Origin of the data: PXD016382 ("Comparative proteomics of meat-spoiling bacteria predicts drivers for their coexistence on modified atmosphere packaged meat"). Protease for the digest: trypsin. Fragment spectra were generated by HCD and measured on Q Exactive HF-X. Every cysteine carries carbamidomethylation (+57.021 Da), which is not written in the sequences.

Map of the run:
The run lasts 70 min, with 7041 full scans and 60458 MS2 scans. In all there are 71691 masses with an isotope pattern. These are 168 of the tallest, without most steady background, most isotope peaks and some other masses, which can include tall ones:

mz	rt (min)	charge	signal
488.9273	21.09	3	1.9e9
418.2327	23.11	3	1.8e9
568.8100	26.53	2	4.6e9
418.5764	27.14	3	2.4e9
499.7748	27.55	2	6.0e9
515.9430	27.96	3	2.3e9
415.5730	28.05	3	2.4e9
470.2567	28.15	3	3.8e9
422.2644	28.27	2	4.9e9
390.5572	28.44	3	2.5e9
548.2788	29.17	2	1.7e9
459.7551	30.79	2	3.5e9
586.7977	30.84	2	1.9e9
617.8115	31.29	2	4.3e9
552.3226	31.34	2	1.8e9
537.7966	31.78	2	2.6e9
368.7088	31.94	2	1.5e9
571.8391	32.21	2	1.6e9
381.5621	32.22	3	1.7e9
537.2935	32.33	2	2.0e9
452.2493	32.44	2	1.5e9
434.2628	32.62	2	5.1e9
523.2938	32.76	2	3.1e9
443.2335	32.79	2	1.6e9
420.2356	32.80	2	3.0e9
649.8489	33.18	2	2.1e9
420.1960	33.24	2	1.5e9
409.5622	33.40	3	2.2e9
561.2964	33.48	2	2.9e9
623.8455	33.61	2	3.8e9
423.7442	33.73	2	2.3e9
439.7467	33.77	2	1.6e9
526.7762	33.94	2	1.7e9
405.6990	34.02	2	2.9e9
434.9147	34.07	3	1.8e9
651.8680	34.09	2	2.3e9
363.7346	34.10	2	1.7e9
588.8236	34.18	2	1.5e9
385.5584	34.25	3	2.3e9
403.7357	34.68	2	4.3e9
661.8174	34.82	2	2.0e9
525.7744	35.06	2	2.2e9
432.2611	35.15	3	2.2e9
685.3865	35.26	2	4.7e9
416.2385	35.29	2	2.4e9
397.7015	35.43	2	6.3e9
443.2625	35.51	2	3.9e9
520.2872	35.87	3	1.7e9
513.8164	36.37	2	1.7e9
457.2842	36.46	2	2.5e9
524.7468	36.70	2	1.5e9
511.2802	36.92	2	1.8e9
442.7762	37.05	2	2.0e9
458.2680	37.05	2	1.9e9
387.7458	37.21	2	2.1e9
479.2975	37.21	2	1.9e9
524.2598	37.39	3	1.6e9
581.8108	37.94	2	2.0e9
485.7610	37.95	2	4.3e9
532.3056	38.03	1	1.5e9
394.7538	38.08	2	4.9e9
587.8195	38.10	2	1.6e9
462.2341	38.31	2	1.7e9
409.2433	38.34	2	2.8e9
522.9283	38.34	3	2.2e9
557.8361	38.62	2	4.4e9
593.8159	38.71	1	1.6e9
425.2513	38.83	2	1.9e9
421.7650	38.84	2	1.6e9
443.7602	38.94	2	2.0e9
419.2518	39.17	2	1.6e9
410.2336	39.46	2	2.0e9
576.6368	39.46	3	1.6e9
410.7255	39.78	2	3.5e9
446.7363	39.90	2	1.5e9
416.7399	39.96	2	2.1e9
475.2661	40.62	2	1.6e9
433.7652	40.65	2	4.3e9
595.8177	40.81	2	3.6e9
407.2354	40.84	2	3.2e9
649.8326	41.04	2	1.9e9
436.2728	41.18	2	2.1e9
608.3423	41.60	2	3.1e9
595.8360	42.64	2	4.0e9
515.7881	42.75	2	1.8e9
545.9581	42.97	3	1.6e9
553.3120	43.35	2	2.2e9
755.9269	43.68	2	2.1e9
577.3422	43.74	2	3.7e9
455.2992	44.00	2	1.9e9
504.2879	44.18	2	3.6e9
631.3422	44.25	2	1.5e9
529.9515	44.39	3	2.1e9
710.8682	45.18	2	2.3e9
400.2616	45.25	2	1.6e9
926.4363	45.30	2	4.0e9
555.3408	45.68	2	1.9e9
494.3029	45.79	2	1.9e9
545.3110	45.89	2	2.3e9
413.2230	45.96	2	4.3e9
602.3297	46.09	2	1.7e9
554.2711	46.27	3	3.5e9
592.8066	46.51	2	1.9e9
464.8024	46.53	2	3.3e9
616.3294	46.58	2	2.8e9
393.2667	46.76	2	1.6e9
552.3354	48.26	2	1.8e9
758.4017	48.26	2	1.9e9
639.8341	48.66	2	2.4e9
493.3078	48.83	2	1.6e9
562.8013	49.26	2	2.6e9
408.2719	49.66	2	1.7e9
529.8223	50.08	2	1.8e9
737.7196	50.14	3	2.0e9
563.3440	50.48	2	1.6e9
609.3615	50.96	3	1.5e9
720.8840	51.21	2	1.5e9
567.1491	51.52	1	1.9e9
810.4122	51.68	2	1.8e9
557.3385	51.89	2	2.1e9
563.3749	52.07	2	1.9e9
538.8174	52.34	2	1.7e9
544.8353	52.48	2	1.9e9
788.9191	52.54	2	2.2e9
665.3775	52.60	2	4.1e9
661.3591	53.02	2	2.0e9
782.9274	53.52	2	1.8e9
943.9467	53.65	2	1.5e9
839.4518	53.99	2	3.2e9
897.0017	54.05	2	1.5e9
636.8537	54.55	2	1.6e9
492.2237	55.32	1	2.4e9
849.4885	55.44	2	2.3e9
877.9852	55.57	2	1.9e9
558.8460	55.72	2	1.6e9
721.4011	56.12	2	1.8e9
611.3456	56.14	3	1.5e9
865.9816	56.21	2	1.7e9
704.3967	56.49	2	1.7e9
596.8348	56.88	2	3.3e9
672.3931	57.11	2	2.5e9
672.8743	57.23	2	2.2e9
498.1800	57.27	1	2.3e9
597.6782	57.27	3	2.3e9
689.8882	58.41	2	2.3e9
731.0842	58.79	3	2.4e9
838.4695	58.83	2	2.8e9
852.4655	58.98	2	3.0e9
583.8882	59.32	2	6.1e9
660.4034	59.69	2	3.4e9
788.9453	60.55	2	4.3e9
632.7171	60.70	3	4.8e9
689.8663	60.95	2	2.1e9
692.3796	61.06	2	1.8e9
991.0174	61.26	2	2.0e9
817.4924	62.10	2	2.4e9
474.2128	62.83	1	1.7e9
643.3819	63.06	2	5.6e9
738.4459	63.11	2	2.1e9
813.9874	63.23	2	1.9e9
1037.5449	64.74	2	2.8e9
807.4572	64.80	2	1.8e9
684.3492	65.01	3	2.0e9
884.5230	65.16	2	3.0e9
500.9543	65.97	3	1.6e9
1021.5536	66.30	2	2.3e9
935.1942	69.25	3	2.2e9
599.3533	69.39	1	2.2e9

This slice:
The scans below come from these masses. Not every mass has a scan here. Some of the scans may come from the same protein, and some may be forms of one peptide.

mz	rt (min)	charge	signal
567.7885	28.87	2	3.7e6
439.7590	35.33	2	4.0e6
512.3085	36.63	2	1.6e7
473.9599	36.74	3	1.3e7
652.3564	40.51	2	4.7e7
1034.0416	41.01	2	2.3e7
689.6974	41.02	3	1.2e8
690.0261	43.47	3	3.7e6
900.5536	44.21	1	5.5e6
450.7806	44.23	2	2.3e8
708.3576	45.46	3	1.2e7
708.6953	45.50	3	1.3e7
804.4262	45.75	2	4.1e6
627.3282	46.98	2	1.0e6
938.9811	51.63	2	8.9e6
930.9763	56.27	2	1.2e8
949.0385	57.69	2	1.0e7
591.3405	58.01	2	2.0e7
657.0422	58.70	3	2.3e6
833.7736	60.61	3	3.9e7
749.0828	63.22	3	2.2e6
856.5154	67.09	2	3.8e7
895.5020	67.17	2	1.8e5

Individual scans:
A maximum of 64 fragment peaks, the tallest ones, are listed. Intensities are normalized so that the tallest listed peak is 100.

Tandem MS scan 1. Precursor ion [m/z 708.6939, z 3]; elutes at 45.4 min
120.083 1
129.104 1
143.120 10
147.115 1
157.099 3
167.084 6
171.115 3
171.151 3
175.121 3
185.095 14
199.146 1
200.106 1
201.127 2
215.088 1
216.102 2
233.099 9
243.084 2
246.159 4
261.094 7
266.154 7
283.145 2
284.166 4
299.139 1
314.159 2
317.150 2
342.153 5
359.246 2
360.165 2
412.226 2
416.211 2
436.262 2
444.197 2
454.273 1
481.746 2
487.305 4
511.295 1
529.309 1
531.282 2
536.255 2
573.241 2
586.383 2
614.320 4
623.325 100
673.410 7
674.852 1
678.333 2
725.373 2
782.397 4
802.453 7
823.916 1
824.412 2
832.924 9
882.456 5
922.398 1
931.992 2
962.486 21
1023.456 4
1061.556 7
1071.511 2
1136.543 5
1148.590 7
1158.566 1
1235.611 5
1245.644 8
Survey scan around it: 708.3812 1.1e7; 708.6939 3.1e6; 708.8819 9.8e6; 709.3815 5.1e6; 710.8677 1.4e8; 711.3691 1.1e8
Annotated peaks:
147.115: y1 +K
678.333: y5
922.398: y7 +ED
1023.456: y8 +T
1136.543: y9 +L
1235.611: y10 +V
674.852: y11(2+) +I
725.373: y12(2+) +T
782.397: y13(2+) +N
832.924: y14(2+) +T
882.456: y15(2+) +V
931.992: y16(2+) +V
261.094: b2 +EM
360.165: b3 +V
129.104: y1-H2O
823.916: y14-H2O(2+)
824.412: y14-NH3(2+)
243.084: b2-H2O
342.153: b3-H2O
233.099: a2
299.139: internal-TNT-H2O
317.150: internal-TNT
Proposed peptide: EMVVTNTIVLTEDKQCDK via the M+1 peak
Posterior probability: 0.99
Source protein: Ribose-phosphate pyrophosphokinase (prs, A0A1D2M0D6)

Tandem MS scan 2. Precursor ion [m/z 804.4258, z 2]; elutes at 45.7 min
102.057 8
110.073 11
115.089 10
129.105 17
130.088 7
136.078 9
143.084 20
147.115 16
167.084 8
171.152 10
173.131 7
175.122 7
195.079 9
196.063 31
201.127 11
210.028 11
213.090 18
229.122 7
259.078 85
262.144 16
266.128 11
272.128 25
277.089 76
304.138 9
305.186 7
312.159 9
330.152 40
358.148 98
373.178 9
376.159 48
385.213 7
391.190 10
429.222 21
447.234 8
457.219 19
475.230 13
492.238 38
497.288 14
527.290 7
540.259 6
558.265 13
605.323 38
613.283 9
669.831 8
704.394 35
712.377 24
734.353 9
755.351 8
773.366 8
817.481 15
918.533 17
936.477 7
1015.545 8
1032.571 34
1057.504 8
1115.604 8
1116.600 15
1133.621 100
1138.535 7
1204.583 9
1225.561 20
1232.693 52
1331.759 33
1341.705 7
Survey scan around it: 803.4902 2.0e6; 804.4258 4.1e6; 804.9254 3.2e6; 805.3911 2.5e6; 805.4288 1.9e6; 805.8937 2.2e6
Annotated peaks:
147.115: y1 +K
262.144: y2 +D
391.190: y3 +E
492.238: y4 +T
605.323: y5 +L
704.394: y6 +V
817.481: y7 +I
918.533: y8 +T
1032.571: y9 +N
1133.621: y10 +T
1232.693: y11 +V
1331.759: y12 +V
277.089: b2 +EM(+15.99)
376.159: b3 +V
475.230: b4 +V
129.105: y1-H2O
130.088: y1-NH3
373.178: y3-H2O
1015.545: y9-NH3
1115.604: y10-H2O
213.090: b2-CH4SO
259.078: b2-H2O
312.159: b3-CH4SO
358.148: b3-H2O
457.219: b4-H2O
558.265: b5-H2O
773.366: b7-H2O
102.057: a1
447.234: a4
173.131: internal-VT-CO
201.127: internal-VT
Proposed peptide: EM(+15.99)VVTNTIVLTEDK
Posterior probability: 0.99
Source protein: Ribose-phosphate pyrophosphokinase (prs, A0A1D2M0D6)

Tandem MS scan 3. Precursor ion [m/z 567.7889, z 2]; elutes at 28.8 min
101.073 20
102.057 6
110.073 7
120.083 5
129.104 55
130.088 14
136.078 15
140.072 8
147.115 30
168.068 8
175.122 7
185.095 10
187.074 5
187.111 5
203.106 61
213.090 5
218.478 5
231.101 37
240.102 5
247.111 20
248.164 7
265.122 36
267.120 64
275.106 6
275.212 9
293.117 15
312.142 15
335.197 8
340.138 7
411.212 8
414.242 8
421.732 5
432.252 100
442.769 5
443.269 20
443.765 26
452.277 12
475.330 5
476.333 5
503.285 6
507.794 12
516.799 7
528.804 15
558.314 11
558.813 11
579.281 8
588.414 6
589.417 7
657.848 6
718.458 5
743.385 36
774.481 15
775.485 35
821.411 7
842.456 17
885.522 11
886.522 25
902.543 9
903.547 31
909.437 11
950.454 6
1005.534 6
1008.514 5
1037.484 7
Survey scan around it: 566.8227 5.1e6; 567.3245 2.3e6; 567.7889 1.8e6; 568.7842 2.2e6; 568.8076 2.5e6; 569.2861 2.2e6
Annotated peaks: nothing assigned
Proposed peptide: unidentified

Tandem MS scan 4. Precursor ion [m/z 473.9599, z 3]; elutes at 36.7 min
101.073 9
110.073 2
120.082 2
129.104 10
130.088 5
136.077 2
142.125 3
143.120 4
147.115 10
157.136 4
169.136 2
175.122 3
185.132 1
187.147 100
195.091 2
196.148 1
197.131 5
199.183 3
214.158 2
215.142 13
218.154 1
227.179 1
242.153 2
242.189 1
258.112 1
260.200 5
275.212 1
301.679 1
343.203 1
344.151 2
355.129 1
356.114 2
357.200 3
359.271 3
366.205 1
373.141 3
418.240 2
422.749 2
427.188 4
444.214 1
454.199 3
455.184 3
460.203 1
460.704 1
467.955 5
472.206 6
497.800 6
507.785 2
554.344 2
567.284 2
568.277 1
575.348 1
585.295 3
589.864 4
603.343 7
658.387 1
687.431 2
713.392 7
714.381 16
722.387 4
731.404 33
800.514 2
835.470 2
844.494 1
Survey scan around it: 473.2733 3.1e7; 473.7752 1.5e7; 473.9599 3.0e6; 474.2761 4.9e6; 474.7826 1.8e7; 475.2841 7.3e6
Annotated peaks:
147.115: y1 +K
275.212: y2 +K
687.431: y6
800.514: y7 +I
497.800: y9(2+) +GH
554.344: y10(2+) +I
589.864: y11(2+) +A
242.153: b2 +QL
129.104: y1-H2O
130.088: y1-NH3
301.679: b6-H2O(2+)
507.785: b10-H2O(2+)
101.073: a1
214.158: a2
467.955: parent-H2O(3+)
110.073: immonium H
Proposed peptide: QLAIGHINNALKK
Posterior probability: 0.99
Source protein: Aspartokinase (CNY62_12435, A0A1D2LWU8)

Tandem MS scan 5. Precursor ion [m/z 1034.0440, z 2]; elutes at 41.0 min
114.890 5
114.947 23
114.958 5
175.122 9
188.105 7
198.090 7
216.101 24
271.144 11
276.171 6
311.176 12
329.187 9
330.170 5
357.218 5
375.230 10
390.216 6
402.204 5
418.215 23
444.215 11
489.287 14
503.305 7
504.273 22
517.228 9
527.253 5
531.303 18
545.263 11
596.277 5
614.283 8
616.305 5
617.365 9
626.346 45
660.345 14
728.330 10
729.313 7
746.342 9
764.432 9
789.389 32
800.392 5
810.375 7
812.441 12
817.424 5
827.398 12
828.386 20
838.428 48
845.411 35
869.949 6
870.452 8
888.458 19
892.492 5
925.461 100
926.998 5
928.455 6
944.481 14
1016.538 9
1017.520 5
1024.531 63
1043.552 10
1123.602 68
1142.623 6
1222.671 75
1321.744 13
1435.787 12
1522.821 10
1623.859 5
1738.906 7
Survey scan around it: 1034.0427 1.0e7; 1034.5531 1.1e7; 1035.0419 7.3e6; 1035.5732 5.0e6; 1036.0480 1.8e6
Annotated peaks:
175.122: y1 +R
276.171: y2 +T
489.287: y5 +GGV
626.346: y6 +H
838.428: y8 +PD
925.461: y9 +S
1024.531: y10 +V
1123.602: y11 +V
1222.671: y12 +V
1321.744: y13 +V
1435.787: y14 +N
1522.821: y15 +S
1623.859: y16 +T
812.441: y16(2+)
1738.906: y17 +D
869.949: y17(2+)
216.101: b2 +NT
329.187: b3 +I
444.215: b4 +D
545.263: b5 +T
746.342: b7 +SN
845.411: b8 +V
944.481: b9 +V
1043.552: b10 +V
1142.623: b11 +V
198.090: b2-H2O
311.176: b3-H2O
527.253: b5-H2O
614.283: b6-H2O
728.330: b7-H2O
729.313: b7-NH3
827.398: b8-H2O
828.386: b8-NH3
188.105: a2
330.170: internal-TID
402.204: internal-TSNV
870.452: y17(2+) 13C
Proposed peptide: NTIDTSNVVVVSPDHGGVTR
Posterior probability: 0.99
Source protein: Ribose-phosphate pyrophosphokinase (prs, A0A1D2M0D6)

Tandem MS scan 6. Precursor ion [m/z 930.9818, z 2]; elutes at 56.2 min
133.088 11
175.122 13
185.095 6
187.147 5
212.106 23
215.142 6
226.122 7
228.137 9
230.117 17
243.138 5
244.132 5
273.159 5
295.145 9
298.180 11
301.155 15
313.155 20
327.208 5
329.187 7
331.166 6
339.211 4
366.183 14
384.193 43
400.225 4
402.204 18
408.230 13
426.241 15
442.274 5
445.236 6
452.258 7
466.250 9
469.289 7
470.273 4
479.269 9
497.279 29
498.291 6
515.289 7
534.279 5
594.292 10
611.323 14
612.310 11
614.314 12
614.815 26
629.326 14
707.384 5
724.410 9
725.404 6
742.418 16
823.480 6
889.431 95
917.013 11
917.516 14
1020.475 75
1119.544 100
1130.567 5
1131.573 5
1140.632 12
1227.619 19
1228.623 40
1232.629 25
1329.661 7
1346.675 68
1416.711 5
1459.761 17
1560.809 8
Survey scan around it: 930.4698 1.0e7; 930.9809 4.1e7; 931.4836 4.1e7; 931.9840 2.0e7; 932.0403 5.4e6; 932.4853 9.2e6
Annotated peaks:
175.122: y1 +R
466.250: y4 +GYA
889.431: y7 +PYY
1020.475: y8 +M
1119.544: y9 +V
1346.675: y11 +NI
1459.761: y12 +I
1560.809: y13 +T
230.117: b3 +ASA
301.155: b4 +A
402.204: b5 +T
515.289: b6 +I
742.418: b8 +NI
212.106: b3-H2O
384.193: b5-H2O
497.279: b6-H2O
611.323: b7-H2O
612.310: b7-NH3
724.410: b8-H2O
823.480: b9-H2O
273.159: a4
187.147: internal-TI-CO
215.142: internal-TI
226.122: internal-AAT-H2O
228.137: internal-IN
244.132: internal-AAT
327.208: internal-NIV
329.187: internal-TIN
331.166: internal-SAAT
400.225: internal-ATIN
442.274: internal-TINI
Proposed peptide: ASAATINIVMPYYGYAR
Posterior probability: 0.99
Source protein: Ribose-phosphate pyrophosphokinase (prs, A0A1D2M0D6)
Probable second peptide in the scan: TTLESTPPELAADIMDR, charge 2, m/z 930.47; its peaks: b4 445.236, y4 534.279, y10 1130.567, y11 1227.619

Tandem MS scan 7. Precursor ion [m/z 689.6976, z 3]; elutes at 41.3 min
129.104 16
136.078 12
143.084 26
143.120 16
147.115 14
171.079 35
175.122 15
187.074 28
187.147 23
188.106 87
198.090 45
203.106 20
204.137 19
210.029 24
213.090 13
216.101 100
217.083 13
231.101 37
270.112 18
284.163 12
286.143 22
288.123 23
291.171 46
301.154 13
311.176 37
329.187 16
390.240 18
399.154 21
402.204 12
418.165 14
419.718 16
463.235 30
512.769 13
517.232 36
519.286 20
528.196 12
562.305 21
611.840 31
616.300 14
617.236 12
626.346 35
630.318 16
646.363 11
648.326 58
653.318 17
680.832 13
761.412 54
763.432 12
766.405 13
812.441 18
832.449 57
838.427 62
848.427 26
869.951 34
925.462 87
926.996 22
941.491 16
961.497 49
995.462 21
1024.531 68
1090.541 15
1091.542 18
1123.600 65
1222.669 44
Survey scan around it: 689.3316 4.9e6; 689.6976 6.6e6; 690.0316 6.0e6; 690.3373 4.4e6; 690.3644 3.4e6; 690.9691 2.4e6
Same neutral mass as scan 5, at another charge and at about the same time. Shared peaks include that scan's y6, y8, y9, y10, y11, y12, y16(2+) and y17(2+).
Annotated peaks:
175.122: y1 +R
626.346: y6
838.427: y8 +PD
419.718: y8(2+)
925.462: y9 +S
463.235: y9(2+)
1024.531: y10 +V
512.769: y10(2+)
1123.600: y11 +V
562.305: y11(2+)
1222.669: y12 +V
611.840: y12(2+)
812.441: y16(2+)
869.951: y17(2+) +D
216.101: b2 +NT
329.187: b3 +I
198.090: b2-H2O
311.176: b3-H2O
188.106: a2
213.090: internal-PD
217.083: internal-DT
284.163: internal-VSP
301.154: internal-SNV
402.204: internal-TSNV
418.165: internal-DTSN
Proposed peptide: NTIDTSNVVVVSPDHGGVTR
Posterior probability: 0.99
Source protein: Ribose-phosphate pyrophosphokinase (prs, A0A1D2M0D6)

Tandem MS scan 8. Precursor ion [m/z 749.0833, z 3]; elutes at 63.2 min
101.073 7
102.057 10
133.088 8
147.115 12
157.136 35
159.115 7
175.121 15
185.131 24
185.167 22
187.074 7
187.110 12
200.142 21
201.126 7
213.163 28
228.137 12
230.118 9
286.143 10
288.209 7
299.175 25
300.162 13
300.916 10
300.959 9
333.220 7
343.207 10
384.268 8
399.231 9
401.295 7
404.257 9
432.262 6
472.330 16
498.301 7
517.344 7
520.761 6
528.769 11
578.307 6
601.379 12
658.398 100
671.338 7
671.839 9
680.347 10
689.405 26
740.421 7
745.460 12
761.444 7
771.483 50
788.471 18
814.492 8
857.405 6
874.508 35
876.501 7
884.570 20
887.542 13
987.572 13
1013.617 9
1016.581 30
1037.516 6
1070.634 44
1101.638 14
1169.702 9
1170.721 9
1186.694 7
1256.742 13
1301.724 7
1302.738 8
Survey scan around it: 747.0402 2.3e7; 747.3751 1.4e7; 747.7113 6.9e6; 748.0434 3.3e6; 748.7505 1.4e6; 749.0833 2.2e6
Annotated peaks:
175.121: y1 +R
288.209: y2 +L
401.295: y3 +I
472.330: y4 +A
601.379: y5 +E
658.398: y6 +G
771.483: y7 +L
884.570: y8 +L
1013.617: y9 +E
1070.634: y10 +G
1169.702: y11 +V
1256.742: y12 +S
680.347: b12(2+)
384.268: y3-NH3
498.301: y9-H2O(2+)
857.405: b7-NH3
528.769: b9-H2O(2+)
578.307: b10-H2O(2+)
671.338: b12-H2O(2+)
101.073: a1
286.143: internal-VGE
300.162: internal-GEL
399.231: internal-VGEL
102.057: immonium E
671.839: b12-H2O(2+) 13C
Proposed peptide: QCDKITQISVGELLGEAILR via the M+2 peak
Posterior probability: 0.85
Competing matches: Q(+0.98)CDKITQISVGELLGEAILR via the M+1 peak, probability 0.10; QCDKITQ(+0.98)ISVGELLGEAILR via the M+1 peak, probability 0.05
Source protein: Ribose-phosphate pyrophosphokinase (prs, A0A1D2M0D6)

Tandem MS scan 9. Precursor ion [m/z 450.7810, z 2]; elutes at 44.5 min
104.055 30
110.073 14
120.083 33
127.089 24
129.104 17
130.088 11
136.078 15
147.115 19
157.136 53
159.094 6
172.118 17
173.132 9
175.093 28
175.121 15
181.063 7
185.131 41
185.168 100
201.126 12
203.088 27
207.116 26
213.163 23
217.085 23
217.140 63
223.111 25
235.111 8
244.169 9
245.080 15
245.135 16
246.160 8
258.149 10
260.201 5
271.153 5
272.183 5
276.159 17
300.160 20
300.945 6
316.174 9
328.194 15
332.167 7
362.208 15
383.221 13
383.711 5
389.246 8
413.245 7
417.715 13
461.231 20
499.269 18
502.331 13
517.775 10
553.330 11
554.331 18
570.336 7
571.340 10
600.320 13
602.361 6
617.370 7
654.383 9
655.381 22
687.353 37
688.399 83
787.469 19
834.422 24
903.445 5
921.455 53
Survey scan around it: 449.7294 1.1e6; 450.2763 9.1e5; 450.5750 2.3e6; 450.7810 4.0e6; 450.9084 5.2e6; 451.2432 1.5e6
Annotated peaks:
147.115: y1 +K
276.159: y2 +E
389.246: y3 +I
502.331: y4 +L
688.399: y6 +AD
787.469: y7 +V
213.163: b2 +LV
129.104: y1-H2O
130.088: y1-NH3
258.149: y2-H2O
185.168: a2
300.160: internal-ADL
413.245: internal-ADLI
Proposed peptide: LVADLIEK
Posterior probability: 0.99
Source protein: Ribose-phosphate pyrophosphokinase (prs, A0A1D2M0D6)
Probable second peptide in the scan: IAMLSFSTHGSAK, charge 3, m/z 450.57; its peaks: b2 185.131, b3 316.174, y4 362.208, y5 499.269, y6 600.320, y7 687.353, y8 834.422, y9 921.455

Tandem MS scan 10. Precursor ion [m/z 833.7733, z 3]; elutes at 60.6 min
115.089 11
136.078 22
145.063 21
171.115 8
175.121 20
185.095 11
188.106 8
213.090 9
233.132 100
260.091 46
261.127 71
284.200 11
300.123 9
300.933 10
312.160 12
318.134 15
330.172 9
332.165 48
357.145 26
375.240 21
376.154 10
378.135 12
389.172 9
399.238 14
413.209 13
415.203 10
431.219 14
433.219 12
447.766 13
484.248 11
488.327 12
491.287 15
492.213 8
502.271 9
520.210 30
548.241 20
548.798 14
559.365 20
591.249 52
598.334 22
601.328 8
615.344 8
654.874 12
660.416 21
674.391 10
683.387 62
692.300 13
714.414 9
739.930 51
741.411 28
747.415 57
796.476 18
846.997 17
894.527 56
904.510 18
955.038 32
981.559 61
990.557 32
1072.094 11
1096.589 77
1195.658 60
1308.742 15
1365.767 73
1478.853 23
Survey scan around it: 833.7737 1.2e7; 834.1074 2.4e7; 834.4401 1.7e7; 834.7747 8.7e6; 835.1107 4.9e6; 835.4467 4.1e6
Annotated peaks:
175.121: y1 +R
375.240: y3 +SL
488.327: y4 +L
559.365: y5 +A
660.416: y6 +T
399.238: y7(2+) +H
894.527: y8 +P
447.766: y8(2+)
981.559: y9 +S
491.287: y9(2+)
1096.589: y10 +D
548.798: y10(2+)
1195.658: y11 +V
598.334: y11(2+)
1308.742: y12 +L
654.874: y12(2+)
1365.767: y13 +G
683.387: y13(2+)
1478.853: y14 +L
739.930: y14(2+)
796.476: y15(2+) +L
846.997: y16(2+) +T
904.510: y17(2+) +D
955.038: y18(2+) +T
990.557: y19(2+) +A
1072.094: y20(2+) +Y
747.415: y21(3+) +P
145.063: b2 +SG
260.091: b3 +D
357.145: b4 +P
520.210: b5 +Y
591.249: b6 +A
692.300: b7 +T
492.213: a5
171.115: internal-LG
185.095: internal-SP
213.090: internal-DP
233.132: internal-PY-CO
261.127: internal-PY
284.200: internal-LLG
300.123: internal-DSP
312.160: internal-DTL-H2O
318.134: internal-TDT
330.172: internal-DTL
332.165: internal-PYA
376.154: internal-DPY
389.172: internal-ATDT
431.219: internal-TDTL
548.241: internal-PYATD
136.078: immonium Y
Proposed peptide: SGDPYATDTLLGLVDSPHTALSLR
Posterior probability: 0.99
Source protein: Aspartokinase (CNY62_12435, A0A1D2LWU8)

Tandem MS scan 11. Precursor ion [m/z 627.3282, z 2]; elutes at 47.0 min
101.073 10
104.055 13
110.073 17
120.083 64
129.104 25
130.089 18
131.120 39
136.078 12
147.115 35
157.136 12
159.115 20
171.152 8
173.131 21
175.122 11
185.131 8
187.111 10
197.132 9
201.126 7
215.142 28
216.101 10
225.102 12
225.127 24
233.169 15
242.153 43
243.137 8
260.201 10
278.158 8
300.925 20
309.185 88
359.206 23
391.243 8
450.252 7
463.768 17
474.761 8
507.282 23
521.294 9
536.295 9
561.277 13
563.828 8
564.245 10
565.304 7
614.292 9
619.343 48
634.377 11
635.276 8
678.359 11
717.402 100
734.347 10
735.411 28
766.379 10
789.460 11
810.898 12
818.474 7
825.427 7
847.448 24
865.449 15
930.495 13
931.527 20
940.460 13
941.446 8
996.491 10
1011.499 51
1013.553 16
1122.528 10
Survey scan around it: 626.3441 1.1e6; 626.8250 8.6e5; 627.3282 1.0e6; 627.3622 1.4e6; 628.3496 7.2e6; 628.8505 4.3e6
Annotated peaks: nothing assigned
Proposed peptide: no reliable match

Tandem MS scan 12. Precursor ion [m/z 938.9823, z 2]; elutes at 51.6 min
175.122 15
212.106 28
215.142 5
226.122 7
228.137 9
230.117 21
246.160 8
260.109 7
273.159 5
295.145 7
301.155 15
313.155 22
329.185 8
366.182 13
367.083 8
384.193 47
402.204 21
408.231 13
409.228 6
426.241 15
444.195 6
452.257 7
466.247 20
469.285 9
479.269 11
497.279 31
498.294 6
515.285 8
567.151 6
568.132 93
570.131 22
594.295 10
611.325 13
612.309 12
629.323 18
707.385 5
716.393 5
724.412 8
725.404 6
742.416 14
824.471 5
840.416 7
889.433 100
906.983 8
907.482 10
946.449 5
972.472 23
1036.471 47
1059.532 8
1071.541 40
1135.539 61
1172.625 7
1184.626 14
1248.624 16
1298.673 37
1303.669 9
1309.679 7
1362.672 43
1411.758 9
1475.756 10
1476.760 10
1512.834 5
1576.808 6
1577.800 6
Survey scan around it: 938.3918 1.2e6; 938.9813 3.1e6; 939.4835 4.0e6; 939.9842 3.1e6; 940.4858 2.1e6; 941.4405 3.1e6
Relative to scan 6, the neutral mass is about 16.00 Da heavier. Shared peaks include that scan's b3, b4, b5, b6, b8, y1, y4 and y7. Shifted by that mass: scan 6's y8 to 1036.471, y9 to 1135.539, y11 to 1362.672, y12 to 1475.756, y13 to 1576.808.
Annotated peaks:
175.122: y1 +R
246.160: y2 +A
409.228: y3 +Y
466.247: y4 +G
889.433: y7 +PYY
1036.471: y8 +M(+15.99)
1135.539: y9 +V
1362.672: y11 +NI
1475.756: y12 +I
1576.808: y13 +T
230.117: b3 +ASA
301.155: b4 +A
402.204: b5 +T
515.285: b6 +I
742.416: b8 +NI
972.472: y8-CH4SO
1071.541: y9-CH4SO
1184.626: y10-CH4SO
1298.673: y11-CH4SO
1411.758: y12-CH4SO
212.106: b3-H2O
384.193: b5-H2O
497.279: b6-H2O
611.325: b7-H2O
612.309: b7-NH3
724.412: b8-H2O
273.159: a4
906.983: parent-CH4SO(2+)
215.142: internal-TI
228.137: internal-IN
329.185: internal-TIN
907.482: parent-CH4SO(2+) 13C
1476.760: y12 13C
1577.800: y13 13C
Proposed peptide: ASAATINIVM(+15.99)PYYGYAR
Posterior probability: 0.99
Source protein: Ribose-phosphate pyrophosphokinase (prs, A0A1D2M0D6)

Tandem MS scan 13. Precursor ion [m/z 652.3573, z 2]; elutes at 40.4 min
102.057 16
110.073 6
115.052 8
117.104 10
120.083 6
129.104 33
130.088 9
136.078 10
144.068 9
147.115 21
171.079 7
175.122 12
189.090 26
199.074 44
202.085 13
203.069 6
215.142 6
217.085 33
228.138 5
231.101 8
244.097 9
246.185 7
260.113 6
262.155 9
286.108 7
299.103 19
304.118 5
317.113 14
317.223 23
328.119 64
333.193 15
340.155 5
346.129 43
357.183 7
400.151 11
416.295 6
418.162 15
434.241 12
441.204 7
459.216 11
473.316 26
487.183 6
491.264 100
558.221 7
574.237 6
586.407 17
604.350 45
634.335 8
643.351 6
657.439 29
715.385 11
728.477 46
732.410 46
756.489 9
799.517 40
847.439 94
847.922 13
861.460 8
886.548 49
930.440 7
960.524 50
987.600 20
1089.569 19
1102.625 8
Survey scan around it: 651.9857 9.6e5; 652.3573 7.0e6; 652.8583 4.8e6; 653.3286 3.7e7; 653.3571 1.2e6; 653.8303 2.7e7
Annotated peaks:
147.115: y1 +K
246.185: y2 +V
317.223: y3 +A
416.295: y4 +V
473.316: y5 +G
657.439: y7 +AL
728.477: y8 +A
799.517: y9 +A
886.548: y10 +S
987.600: y11 +T
1102.625: y12 +D
115.052: b2 +GG
202.085: b3 +S
317.113: b4 +D
418.162: b5 +T
129.104: y1-H2O
130.088: y1-NH3
299.103: b4-H2O
400.151: b5-H2O
487.183: b6-H2O
558.221: b7-H2O
643.351: parent-H2O(2+)
228.138: internal-GVA
286.108: internal-SDT-H2O
304.118: internal-SDT
Proposed peptide: GGSDTSAAALGVAVK
Posterior probability: 0.99
Source protein: Aspartokinase (CNY62_12435, A0A1D2LWU8)
Probable second peptide in the scan: DTELDQLGTASR, charge 2, m/z 653.33; its peaks: y1 175.122, b2 217.085, y2 262.155, y3 333.193, b3 346.129, y4 434.241, b4 459.216, y5 491.264, y6 604.350, y7 732.410, y8 847.439, y9 960.524, y10 1089.569

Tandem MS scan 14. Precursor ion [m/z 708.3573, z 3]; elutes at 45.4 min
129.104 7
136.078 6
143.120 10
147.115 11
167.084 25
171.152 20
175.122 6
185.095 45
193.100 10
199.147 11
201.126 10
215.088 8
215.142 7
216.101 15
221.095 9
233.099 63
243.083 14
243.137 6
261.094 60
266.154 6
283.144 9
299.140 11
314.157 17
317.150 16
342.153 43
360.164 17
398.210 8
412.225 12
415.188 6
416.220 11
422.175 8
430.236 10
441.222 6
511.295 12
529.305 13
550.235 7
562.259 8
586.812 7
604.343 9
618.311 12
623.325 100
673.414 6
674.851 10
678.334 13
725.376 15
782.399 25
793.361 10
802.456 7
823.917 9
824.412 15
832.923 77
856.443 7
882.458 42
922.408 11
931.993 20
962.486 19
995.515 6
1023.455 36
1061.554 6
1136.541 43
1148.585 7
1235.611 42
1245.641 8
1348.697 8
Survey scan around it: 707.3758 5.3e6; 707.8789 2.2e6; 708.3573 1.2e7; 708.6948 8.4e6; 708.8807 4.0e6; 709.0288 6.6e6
Annotated peaks:
147.115: y1 +K
422.175: y3 +CD
550.235: y4 +Q
678.334: y5 +K
793.361: y6 +D
922.408: y7 +E
1023.455: y8 +T
1136.541: y9 +L
1235.611: y10 +V
618.311: y10(2+)
1348.697: y11 +I
674.851: y11(2+)
725.376: y12(2+) +T
782.399: y13(2+) +N
832.923: y14(2+) +T
882.458: y15(2+) +V
931.993: y16(2+) +V
261.094: b2 +EM
360.164: b3 +V
129.104: y1-H2O
823.917: y14-H2O(2+)
824.412: y14-NH3(2+)
243.083: b2-H2O
342.153: b3-H2O
441.222: b4-H2O
233.099: a2
171.152: internal-VV-CO
199.147: internal-VV
201.126: internal-VT
215.142: internal-TI
216.101: internal-TN
299.140: internal-TNT-H2O
317.150: internal-TNT
416.220: internal-VTNT
430.236: internal-TNTI
Proposed peptide: EMVVTNTIVLTEDKQCDK
Posterior probability: 0.90
Source protein: Ribose-phosphate pyrophosphokinase (prs, A0A1D2M0D6)

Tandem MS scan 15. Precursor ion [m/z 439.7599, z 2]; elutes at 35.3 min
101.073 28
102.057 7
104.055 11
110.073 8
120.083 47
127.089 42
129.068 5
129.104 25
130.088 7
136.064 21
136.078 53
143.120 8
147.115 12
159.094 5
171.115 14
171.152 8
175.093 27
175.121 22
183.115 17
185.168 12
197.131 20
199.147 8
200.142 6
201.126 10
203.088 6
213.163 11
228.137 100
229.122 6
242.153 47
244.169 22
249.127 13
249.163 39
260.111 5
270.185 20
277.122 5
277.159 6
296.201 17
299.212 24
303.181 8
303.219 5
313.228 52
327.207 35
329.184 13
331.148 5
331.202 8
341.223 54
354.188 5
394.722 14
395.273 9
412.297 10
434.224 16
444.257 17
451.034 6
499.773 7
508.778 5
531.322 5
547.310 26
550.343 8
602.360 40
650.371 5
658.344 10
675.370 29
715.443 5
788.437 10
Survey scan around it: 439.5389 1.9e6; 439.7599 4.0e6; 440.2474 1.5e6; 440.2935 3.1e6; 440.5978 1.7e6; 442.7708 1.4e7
Annotated peaks:
147.115: y1 +K
244.169: y2 +P
331.202: y3 +S
531.322: y5 +SI
602.360: y6 +A
715.443: y7 +I
277.159: b2 +YI
129.104: y1-H2O
130.088: y1-NH3
249.163: a2
136.078: immonium Y
Proposed peptide: YIASISPK
Posterior probability: 0.99
Source protein: Positive regulator of hxlAB expression (Formaldehyde sensing) (hxlR, A0A1D2KQU5)

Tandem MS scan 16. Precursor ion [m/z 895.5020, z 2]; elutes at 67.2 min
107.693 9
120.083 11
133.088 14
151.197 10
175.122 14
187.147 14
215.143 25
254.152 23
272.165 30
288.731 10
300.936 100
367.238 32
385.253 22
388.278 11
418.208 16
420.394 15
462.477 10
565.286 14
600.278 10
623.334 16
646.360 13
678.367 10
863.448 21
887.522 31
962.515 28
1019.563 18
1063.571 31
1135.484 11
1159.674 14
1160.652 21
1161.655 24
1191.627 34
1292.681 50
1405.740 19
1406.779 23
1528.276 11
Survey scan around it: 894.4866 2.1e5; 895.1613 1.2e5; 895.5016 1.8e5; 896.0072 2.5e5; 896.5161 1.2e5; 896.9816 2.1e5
Annotated peaks:
175.122: y1 +R
418.208: y3 +NE
565.286: y4 +F
678.367: y5 +L
863.448: y7 +NA
962.515: y8 +V
1063.571: y9 +T
1191.627: y10 +Q
1292.681: y11 +T
1405.740: y12 +L
272.165: b3 +GIT
385.253: b4 +I
254.152: b3-H2O
367.238: b4-H2O
187.147: internal-IT-CO
215.143: internal-IT
120.083: immonium F
Proposed peptide: GITILTQTVNALFNER
Posterior probability: 0.90
Source protein: GntR family transcriptional regulator (CNY62_12445, A0A291C0X6)

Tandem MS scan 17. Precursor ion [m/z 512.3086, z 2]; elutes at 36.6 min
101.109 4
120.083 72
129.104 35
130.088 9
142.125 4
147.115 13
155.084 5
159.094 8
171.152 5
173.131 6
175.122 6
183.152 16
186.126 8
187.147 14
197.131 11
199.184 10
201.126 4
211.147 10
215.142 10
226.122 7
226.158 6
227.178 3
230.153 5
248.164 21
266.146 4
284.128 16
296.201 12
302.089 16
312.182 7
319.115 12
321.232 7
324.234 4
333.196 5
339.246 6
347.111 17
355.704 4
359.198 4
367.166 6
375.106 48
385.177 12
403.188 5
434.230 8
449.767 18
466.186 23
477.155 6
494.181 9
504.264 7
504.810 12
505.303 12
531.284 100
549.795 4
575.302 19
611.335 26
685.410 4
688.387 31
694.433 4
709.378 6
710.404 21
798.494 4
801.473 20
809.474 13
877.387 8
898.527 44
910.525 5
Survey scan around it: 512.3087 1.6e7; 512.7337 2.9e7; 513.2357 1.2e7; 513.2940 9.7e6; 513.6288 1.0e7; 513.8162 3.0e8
Annotated peaks:
175.122: y1 +R
312.182: y2 +H
611.335: y5 +GIE
710.404: y6 +V
355.704: y6(2+)
809.474: y7 +V
910.525: y8 +T
215.142: b2 +IT
197.131: b2-H2O
296.201: b3-H2O
187.147: a2
Proposed peptide: ITVVGIEHR
Posterior probability: 0.90
Source protein: Aspartokinase (CNY62_12435, A0A1D2LWU8)

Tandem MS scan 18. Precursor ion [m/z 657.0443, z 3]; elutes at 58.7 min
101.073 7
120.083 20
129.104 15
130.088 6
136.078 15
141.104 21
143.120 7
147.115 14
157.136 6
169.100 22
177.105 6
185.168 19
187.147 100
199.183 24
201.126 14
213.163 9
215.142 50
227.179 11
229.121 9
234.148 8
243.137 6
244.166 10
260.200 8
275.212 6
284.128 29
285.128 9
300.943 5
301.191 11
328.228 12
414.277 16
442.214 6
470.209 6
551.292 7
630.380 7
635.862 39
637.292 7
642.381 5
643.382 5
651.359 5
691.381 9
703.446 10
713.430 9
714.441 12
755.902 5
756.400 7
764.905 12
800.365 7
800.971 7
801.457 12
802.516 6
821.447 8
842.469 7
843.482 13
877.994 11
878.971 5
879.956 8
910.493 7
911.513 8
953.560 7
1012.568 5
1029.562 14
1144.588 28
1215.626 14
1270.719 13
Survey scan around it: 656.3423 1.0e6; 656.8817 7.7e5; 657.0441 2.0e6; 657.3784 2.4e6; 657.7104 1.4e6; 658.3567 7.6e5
Annotated peaks:
147.115: y1 +K
260.200: y2 +L
187.147: y3(2+) +L
1270.719: y11
635.862: y11(2+)
764.905: y13(2+) +EE
821.447: y14(2+) +I
877.994: y15(2+) +L
215.142: b2 +TI
328.228: b3 +L
129.104: y1-H2O
130.088: y1-NH3
691.381: y12-H2O(2+)
755.902: y13-H2O(2+)
756.400: y13-NH3(2+)
651.359: parent-NH3(3+)
284.128: internal-EPG
101.073: immonium Q
136.078: immonium Y
Proposed peptide: TILIEEPGYHAMIQLLK
Posterior probability: 0.99
Source protein: GntR family transcriptional regulator (CNY62_12445, A0A291C0X6)

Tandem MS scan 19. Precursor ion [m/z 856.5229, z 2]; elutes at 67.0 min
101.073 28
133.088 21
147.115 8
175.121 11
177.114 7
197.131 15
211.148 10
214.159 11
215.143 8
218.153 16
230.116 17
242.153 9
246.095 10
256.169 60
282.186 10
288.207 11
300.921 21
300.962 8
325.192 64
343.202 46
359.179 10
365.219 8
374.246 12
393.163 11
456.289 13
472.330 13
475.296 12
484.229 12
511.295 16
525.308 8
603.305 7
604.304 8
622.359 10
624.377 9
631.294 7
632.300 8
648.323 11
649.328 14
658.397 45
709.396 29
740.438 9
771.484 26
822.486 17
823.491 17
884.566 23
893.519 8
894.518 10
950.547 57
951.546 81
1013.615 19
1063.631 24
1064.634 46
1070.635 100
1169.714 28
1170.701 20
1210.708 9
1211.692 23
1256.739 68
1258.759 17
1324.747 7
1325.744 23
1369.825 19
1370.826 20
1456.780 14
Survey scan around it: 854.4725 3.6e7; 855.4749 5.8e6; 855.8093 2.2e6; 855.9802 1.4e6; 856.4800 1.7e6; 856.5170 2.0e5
Annotated peaks:
175.121: y1 +R
288.207: y2 +L
472.330: y4 +AI
658.397: y6 +GE
771.484: y7 +L
884.566: y8 +L
1013.615: y9 +E
1070.635: y10 +G
1169.714: y11 +V
1256.739: y12 +S
1369.825: y13 +I
215.143: b2 +IT
343.202: b3 +Q
456.289: b4 +I
740.438: y14-H2O(2+)
197.131: b2-H2O
325.192: b3-H2O
525.308: b5-H2O
624.377: b6-H2O
101.073: immonium Q
1370.826: y13 13C
Proposed peptide: ITQISVGELLGEAILR
Posterior probability: 0.90
Source protein: Ribose-phosphate pyrophosphokinase (prs, A0A1D2M0D6)

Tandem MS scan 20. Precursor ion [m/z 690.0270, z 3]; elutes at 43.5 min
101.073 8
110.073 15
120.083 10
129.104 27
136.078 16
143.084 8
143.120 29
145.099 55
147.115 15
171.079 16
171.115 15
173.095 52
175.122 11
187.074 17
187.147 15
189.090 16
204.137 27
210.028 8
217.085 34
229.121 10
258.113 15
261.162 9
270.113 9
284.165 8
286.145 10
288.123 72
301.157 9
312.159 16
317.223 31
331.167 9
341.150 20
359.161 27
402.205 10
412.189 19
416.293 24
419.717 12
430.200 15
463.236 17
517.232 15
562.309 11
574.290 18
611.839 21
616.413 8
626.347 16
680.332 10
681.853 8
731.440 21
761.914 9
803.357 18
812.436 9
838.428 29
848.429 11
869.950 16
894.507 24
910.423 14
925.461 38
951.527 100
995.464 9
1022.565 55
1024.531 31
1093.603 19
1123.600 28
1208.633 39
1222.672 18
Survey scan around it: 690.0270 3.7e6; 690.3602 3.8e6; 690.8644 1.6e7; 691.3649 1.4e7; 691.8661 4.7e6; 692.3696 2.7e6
Against scan 5, this peptide measures about 0.99 Da heavier. Recurring here: that scan's y6, y8, y9, y10, y11, y12, y16(2+) and y17(2+). Shifted by that mass: scan 5's b2 to 217.085.
Annotated peaks:
175.122: y1 +R
626.347: y6
838.428: y8 +PD
419.717: y8(2+)
925.461: y9 +S
463.236: y9(2+)
1024.531: y10 +V
1123.600: y11 +V
562.309: y11(2+)
1222.672: y12 +V
611.839: y12(2+)
761.914: y15(2+) +SNV
812.436: y16(2+) +T
869.950: y17(2+) +D
217.085: b2 +N(+0.98)T
312.159: b3-H2O
189.090: a2
284.165: internal-VSP
301.157: internal-SNV
402.205: internal-TSNV
110.073: immonium H
Proposed peptide: N(+0.98)TIDTSNVVVVSPDHGGVTR
Posterior probability: 0.95
Source protein: Ribose-phosphate pyrophosphokinase (prs, A0A1D2M0D6)

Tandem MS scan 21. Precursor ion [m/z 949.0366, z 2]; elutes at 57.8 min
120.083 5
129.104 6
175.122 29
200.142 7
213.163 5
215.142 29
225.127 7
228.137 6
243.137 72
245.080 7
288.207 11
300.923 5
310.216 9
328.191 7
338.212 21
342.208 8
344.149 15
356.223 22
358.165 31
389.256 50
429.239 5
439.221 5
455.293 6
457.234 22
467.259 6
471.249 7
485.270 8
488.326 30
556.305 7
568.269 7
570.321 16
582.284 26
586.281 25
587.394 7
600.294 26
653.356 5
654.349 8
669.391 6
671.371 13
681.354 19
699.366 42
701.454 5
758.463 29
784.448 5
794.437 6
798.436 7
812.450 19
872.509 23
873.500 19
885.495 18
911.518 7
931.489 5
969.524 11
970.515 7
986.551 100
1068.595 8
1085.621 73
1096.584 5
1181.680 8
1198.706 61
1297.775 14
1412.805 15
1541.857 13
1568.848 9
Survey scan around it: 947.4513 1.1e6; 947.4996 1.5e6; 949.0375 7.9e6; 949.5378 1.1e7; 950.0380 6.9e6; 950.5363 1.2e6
Annotated peaks:
175.122: y1 +R
288.207: y2 +I
389.256: y3 +T
488.326: y4 +V
587.394: y5 +V
758.463: y7 +GN
872.509: y8 +N
986.551: y9 +N
1085.621: y10 +V
1198.706: y11 +L
1297.775: y12 +V
1412.805: y13 +D
1541.857: y14 +E
243.137: b2 +EL
356.223: b3 +I
485.270: b4 +E
600.294: b5 +D
699.366: b6 +V
812.450: b7 +L
911.518: b8 +V
969.524: y9-NH3
1068.595: y10-NH3
1181.680: y11-NH3
225.127: b2-H2O
338.212: b3-H2O
467.259: b4-H2O
582.284: b5-H2O
681.354: b6-H2O
794.437: b7-H2O
215.142: a2
671.371: a6
213.163: internal-VL
245.080: internal-ED
328.191: internal-DVL
344.149: internal-EDV
358.165: internal-IED
457.234: internal-IEDV
471.249: internal-LIED
Proposed peptide: ELIEDVLVNNGNVVTIR
Posterior probability: 0.99
Source protein: Aspartokinase (CNY62_12435, A0A1D2LWU8)

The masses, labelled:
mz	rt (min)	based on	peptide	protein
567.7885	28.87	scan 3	unlabelled	-
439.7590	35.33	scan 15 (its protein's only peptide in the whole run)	YIASISPK	hxlR (rests on one peptide)
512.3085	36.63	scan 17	ITVVGIEHR	Aspartokinase (A0A1D2LWU8)
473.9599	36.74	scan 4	QLAIGHINNALKK	Aspartokinase (A0A1D2LWU8)
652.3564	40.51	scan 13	GGSDTSAAALGVAVK	Aspartokinase (A0A1D2LWU8)
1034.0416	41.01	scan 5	NTIDTSNVVVVSPDHGGVTR	prs
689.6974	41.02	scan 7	NTIDTSNVVVVSPDHGGVTR	prs
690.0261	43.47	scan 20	N(+0.98)TIDTSNVVVVSPDHGGVTR	prs
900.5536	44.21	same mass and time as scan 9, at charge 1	LVADLIEK	prs
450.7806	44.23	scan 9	LVADLIEK	prs
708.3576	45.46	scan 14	EMVVTNTIVLTEDKQCDK	prs
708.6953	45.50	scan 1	EMVVTNTIVLTEDKQCDK via the M+1 peak	prs
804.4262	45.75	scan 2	EM(+15.99)VVTNTIVLTEDK	prs
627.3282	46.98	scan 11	unlabelled	-
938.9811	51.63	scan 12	ASAATINIVM(+15.99)PYYGYAR	prs
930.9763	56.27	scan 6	ASAATINIVMPYYGYAR	prs
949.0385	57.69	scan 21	ELIEDVLVNNGNVVTIR	Aspartokinase (A0A1D2LWU8)
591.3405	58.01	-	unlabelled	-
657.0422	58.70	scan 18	TILIEEPGYHAMIQLLK	GntR family transcriptional regulator (A0A291C0X6)
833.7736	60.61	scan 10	SGDPYATDTLLGLVDSPHTALSLR	Aspartokinase (A0A1D2LWU8)
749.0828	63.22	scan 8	QCDKITQISVGELLGEAILR via the M+2 peak	prs
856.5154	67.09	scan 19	ITQISVGELLGEAILR	prs
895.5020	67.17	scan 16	GITILTQTVNALFNER	GntR family transcriptional regulator (A0A291C0X6)

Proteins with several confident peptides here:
- Scans 1, 2, 5, 6, 7, 8, 9, 12, 14, 19 and 20: 7 peptides of Ribose-phosphate pyrophosphokinase (prs, A0A1D2M0D6). These scans cover residues 86-102, 117-124, 163-182 and 273-306 of its 318 residues.
- Scans 4, 10, 13, 17 and 21: 5 peptides of Aspartokinase (CNY62_12435, A0A1D2LWU8). These scans cover residues 20-32, 46-69, 157-171, 320-336 and 342-350 of its 404 residues.
- Scans 16 and 18: 2 peptides of GntR family transcriptional regulator (CNY62_12445, A0A291C0X6). These scans cover residues 169-185 and 432-447 of its 449 residues.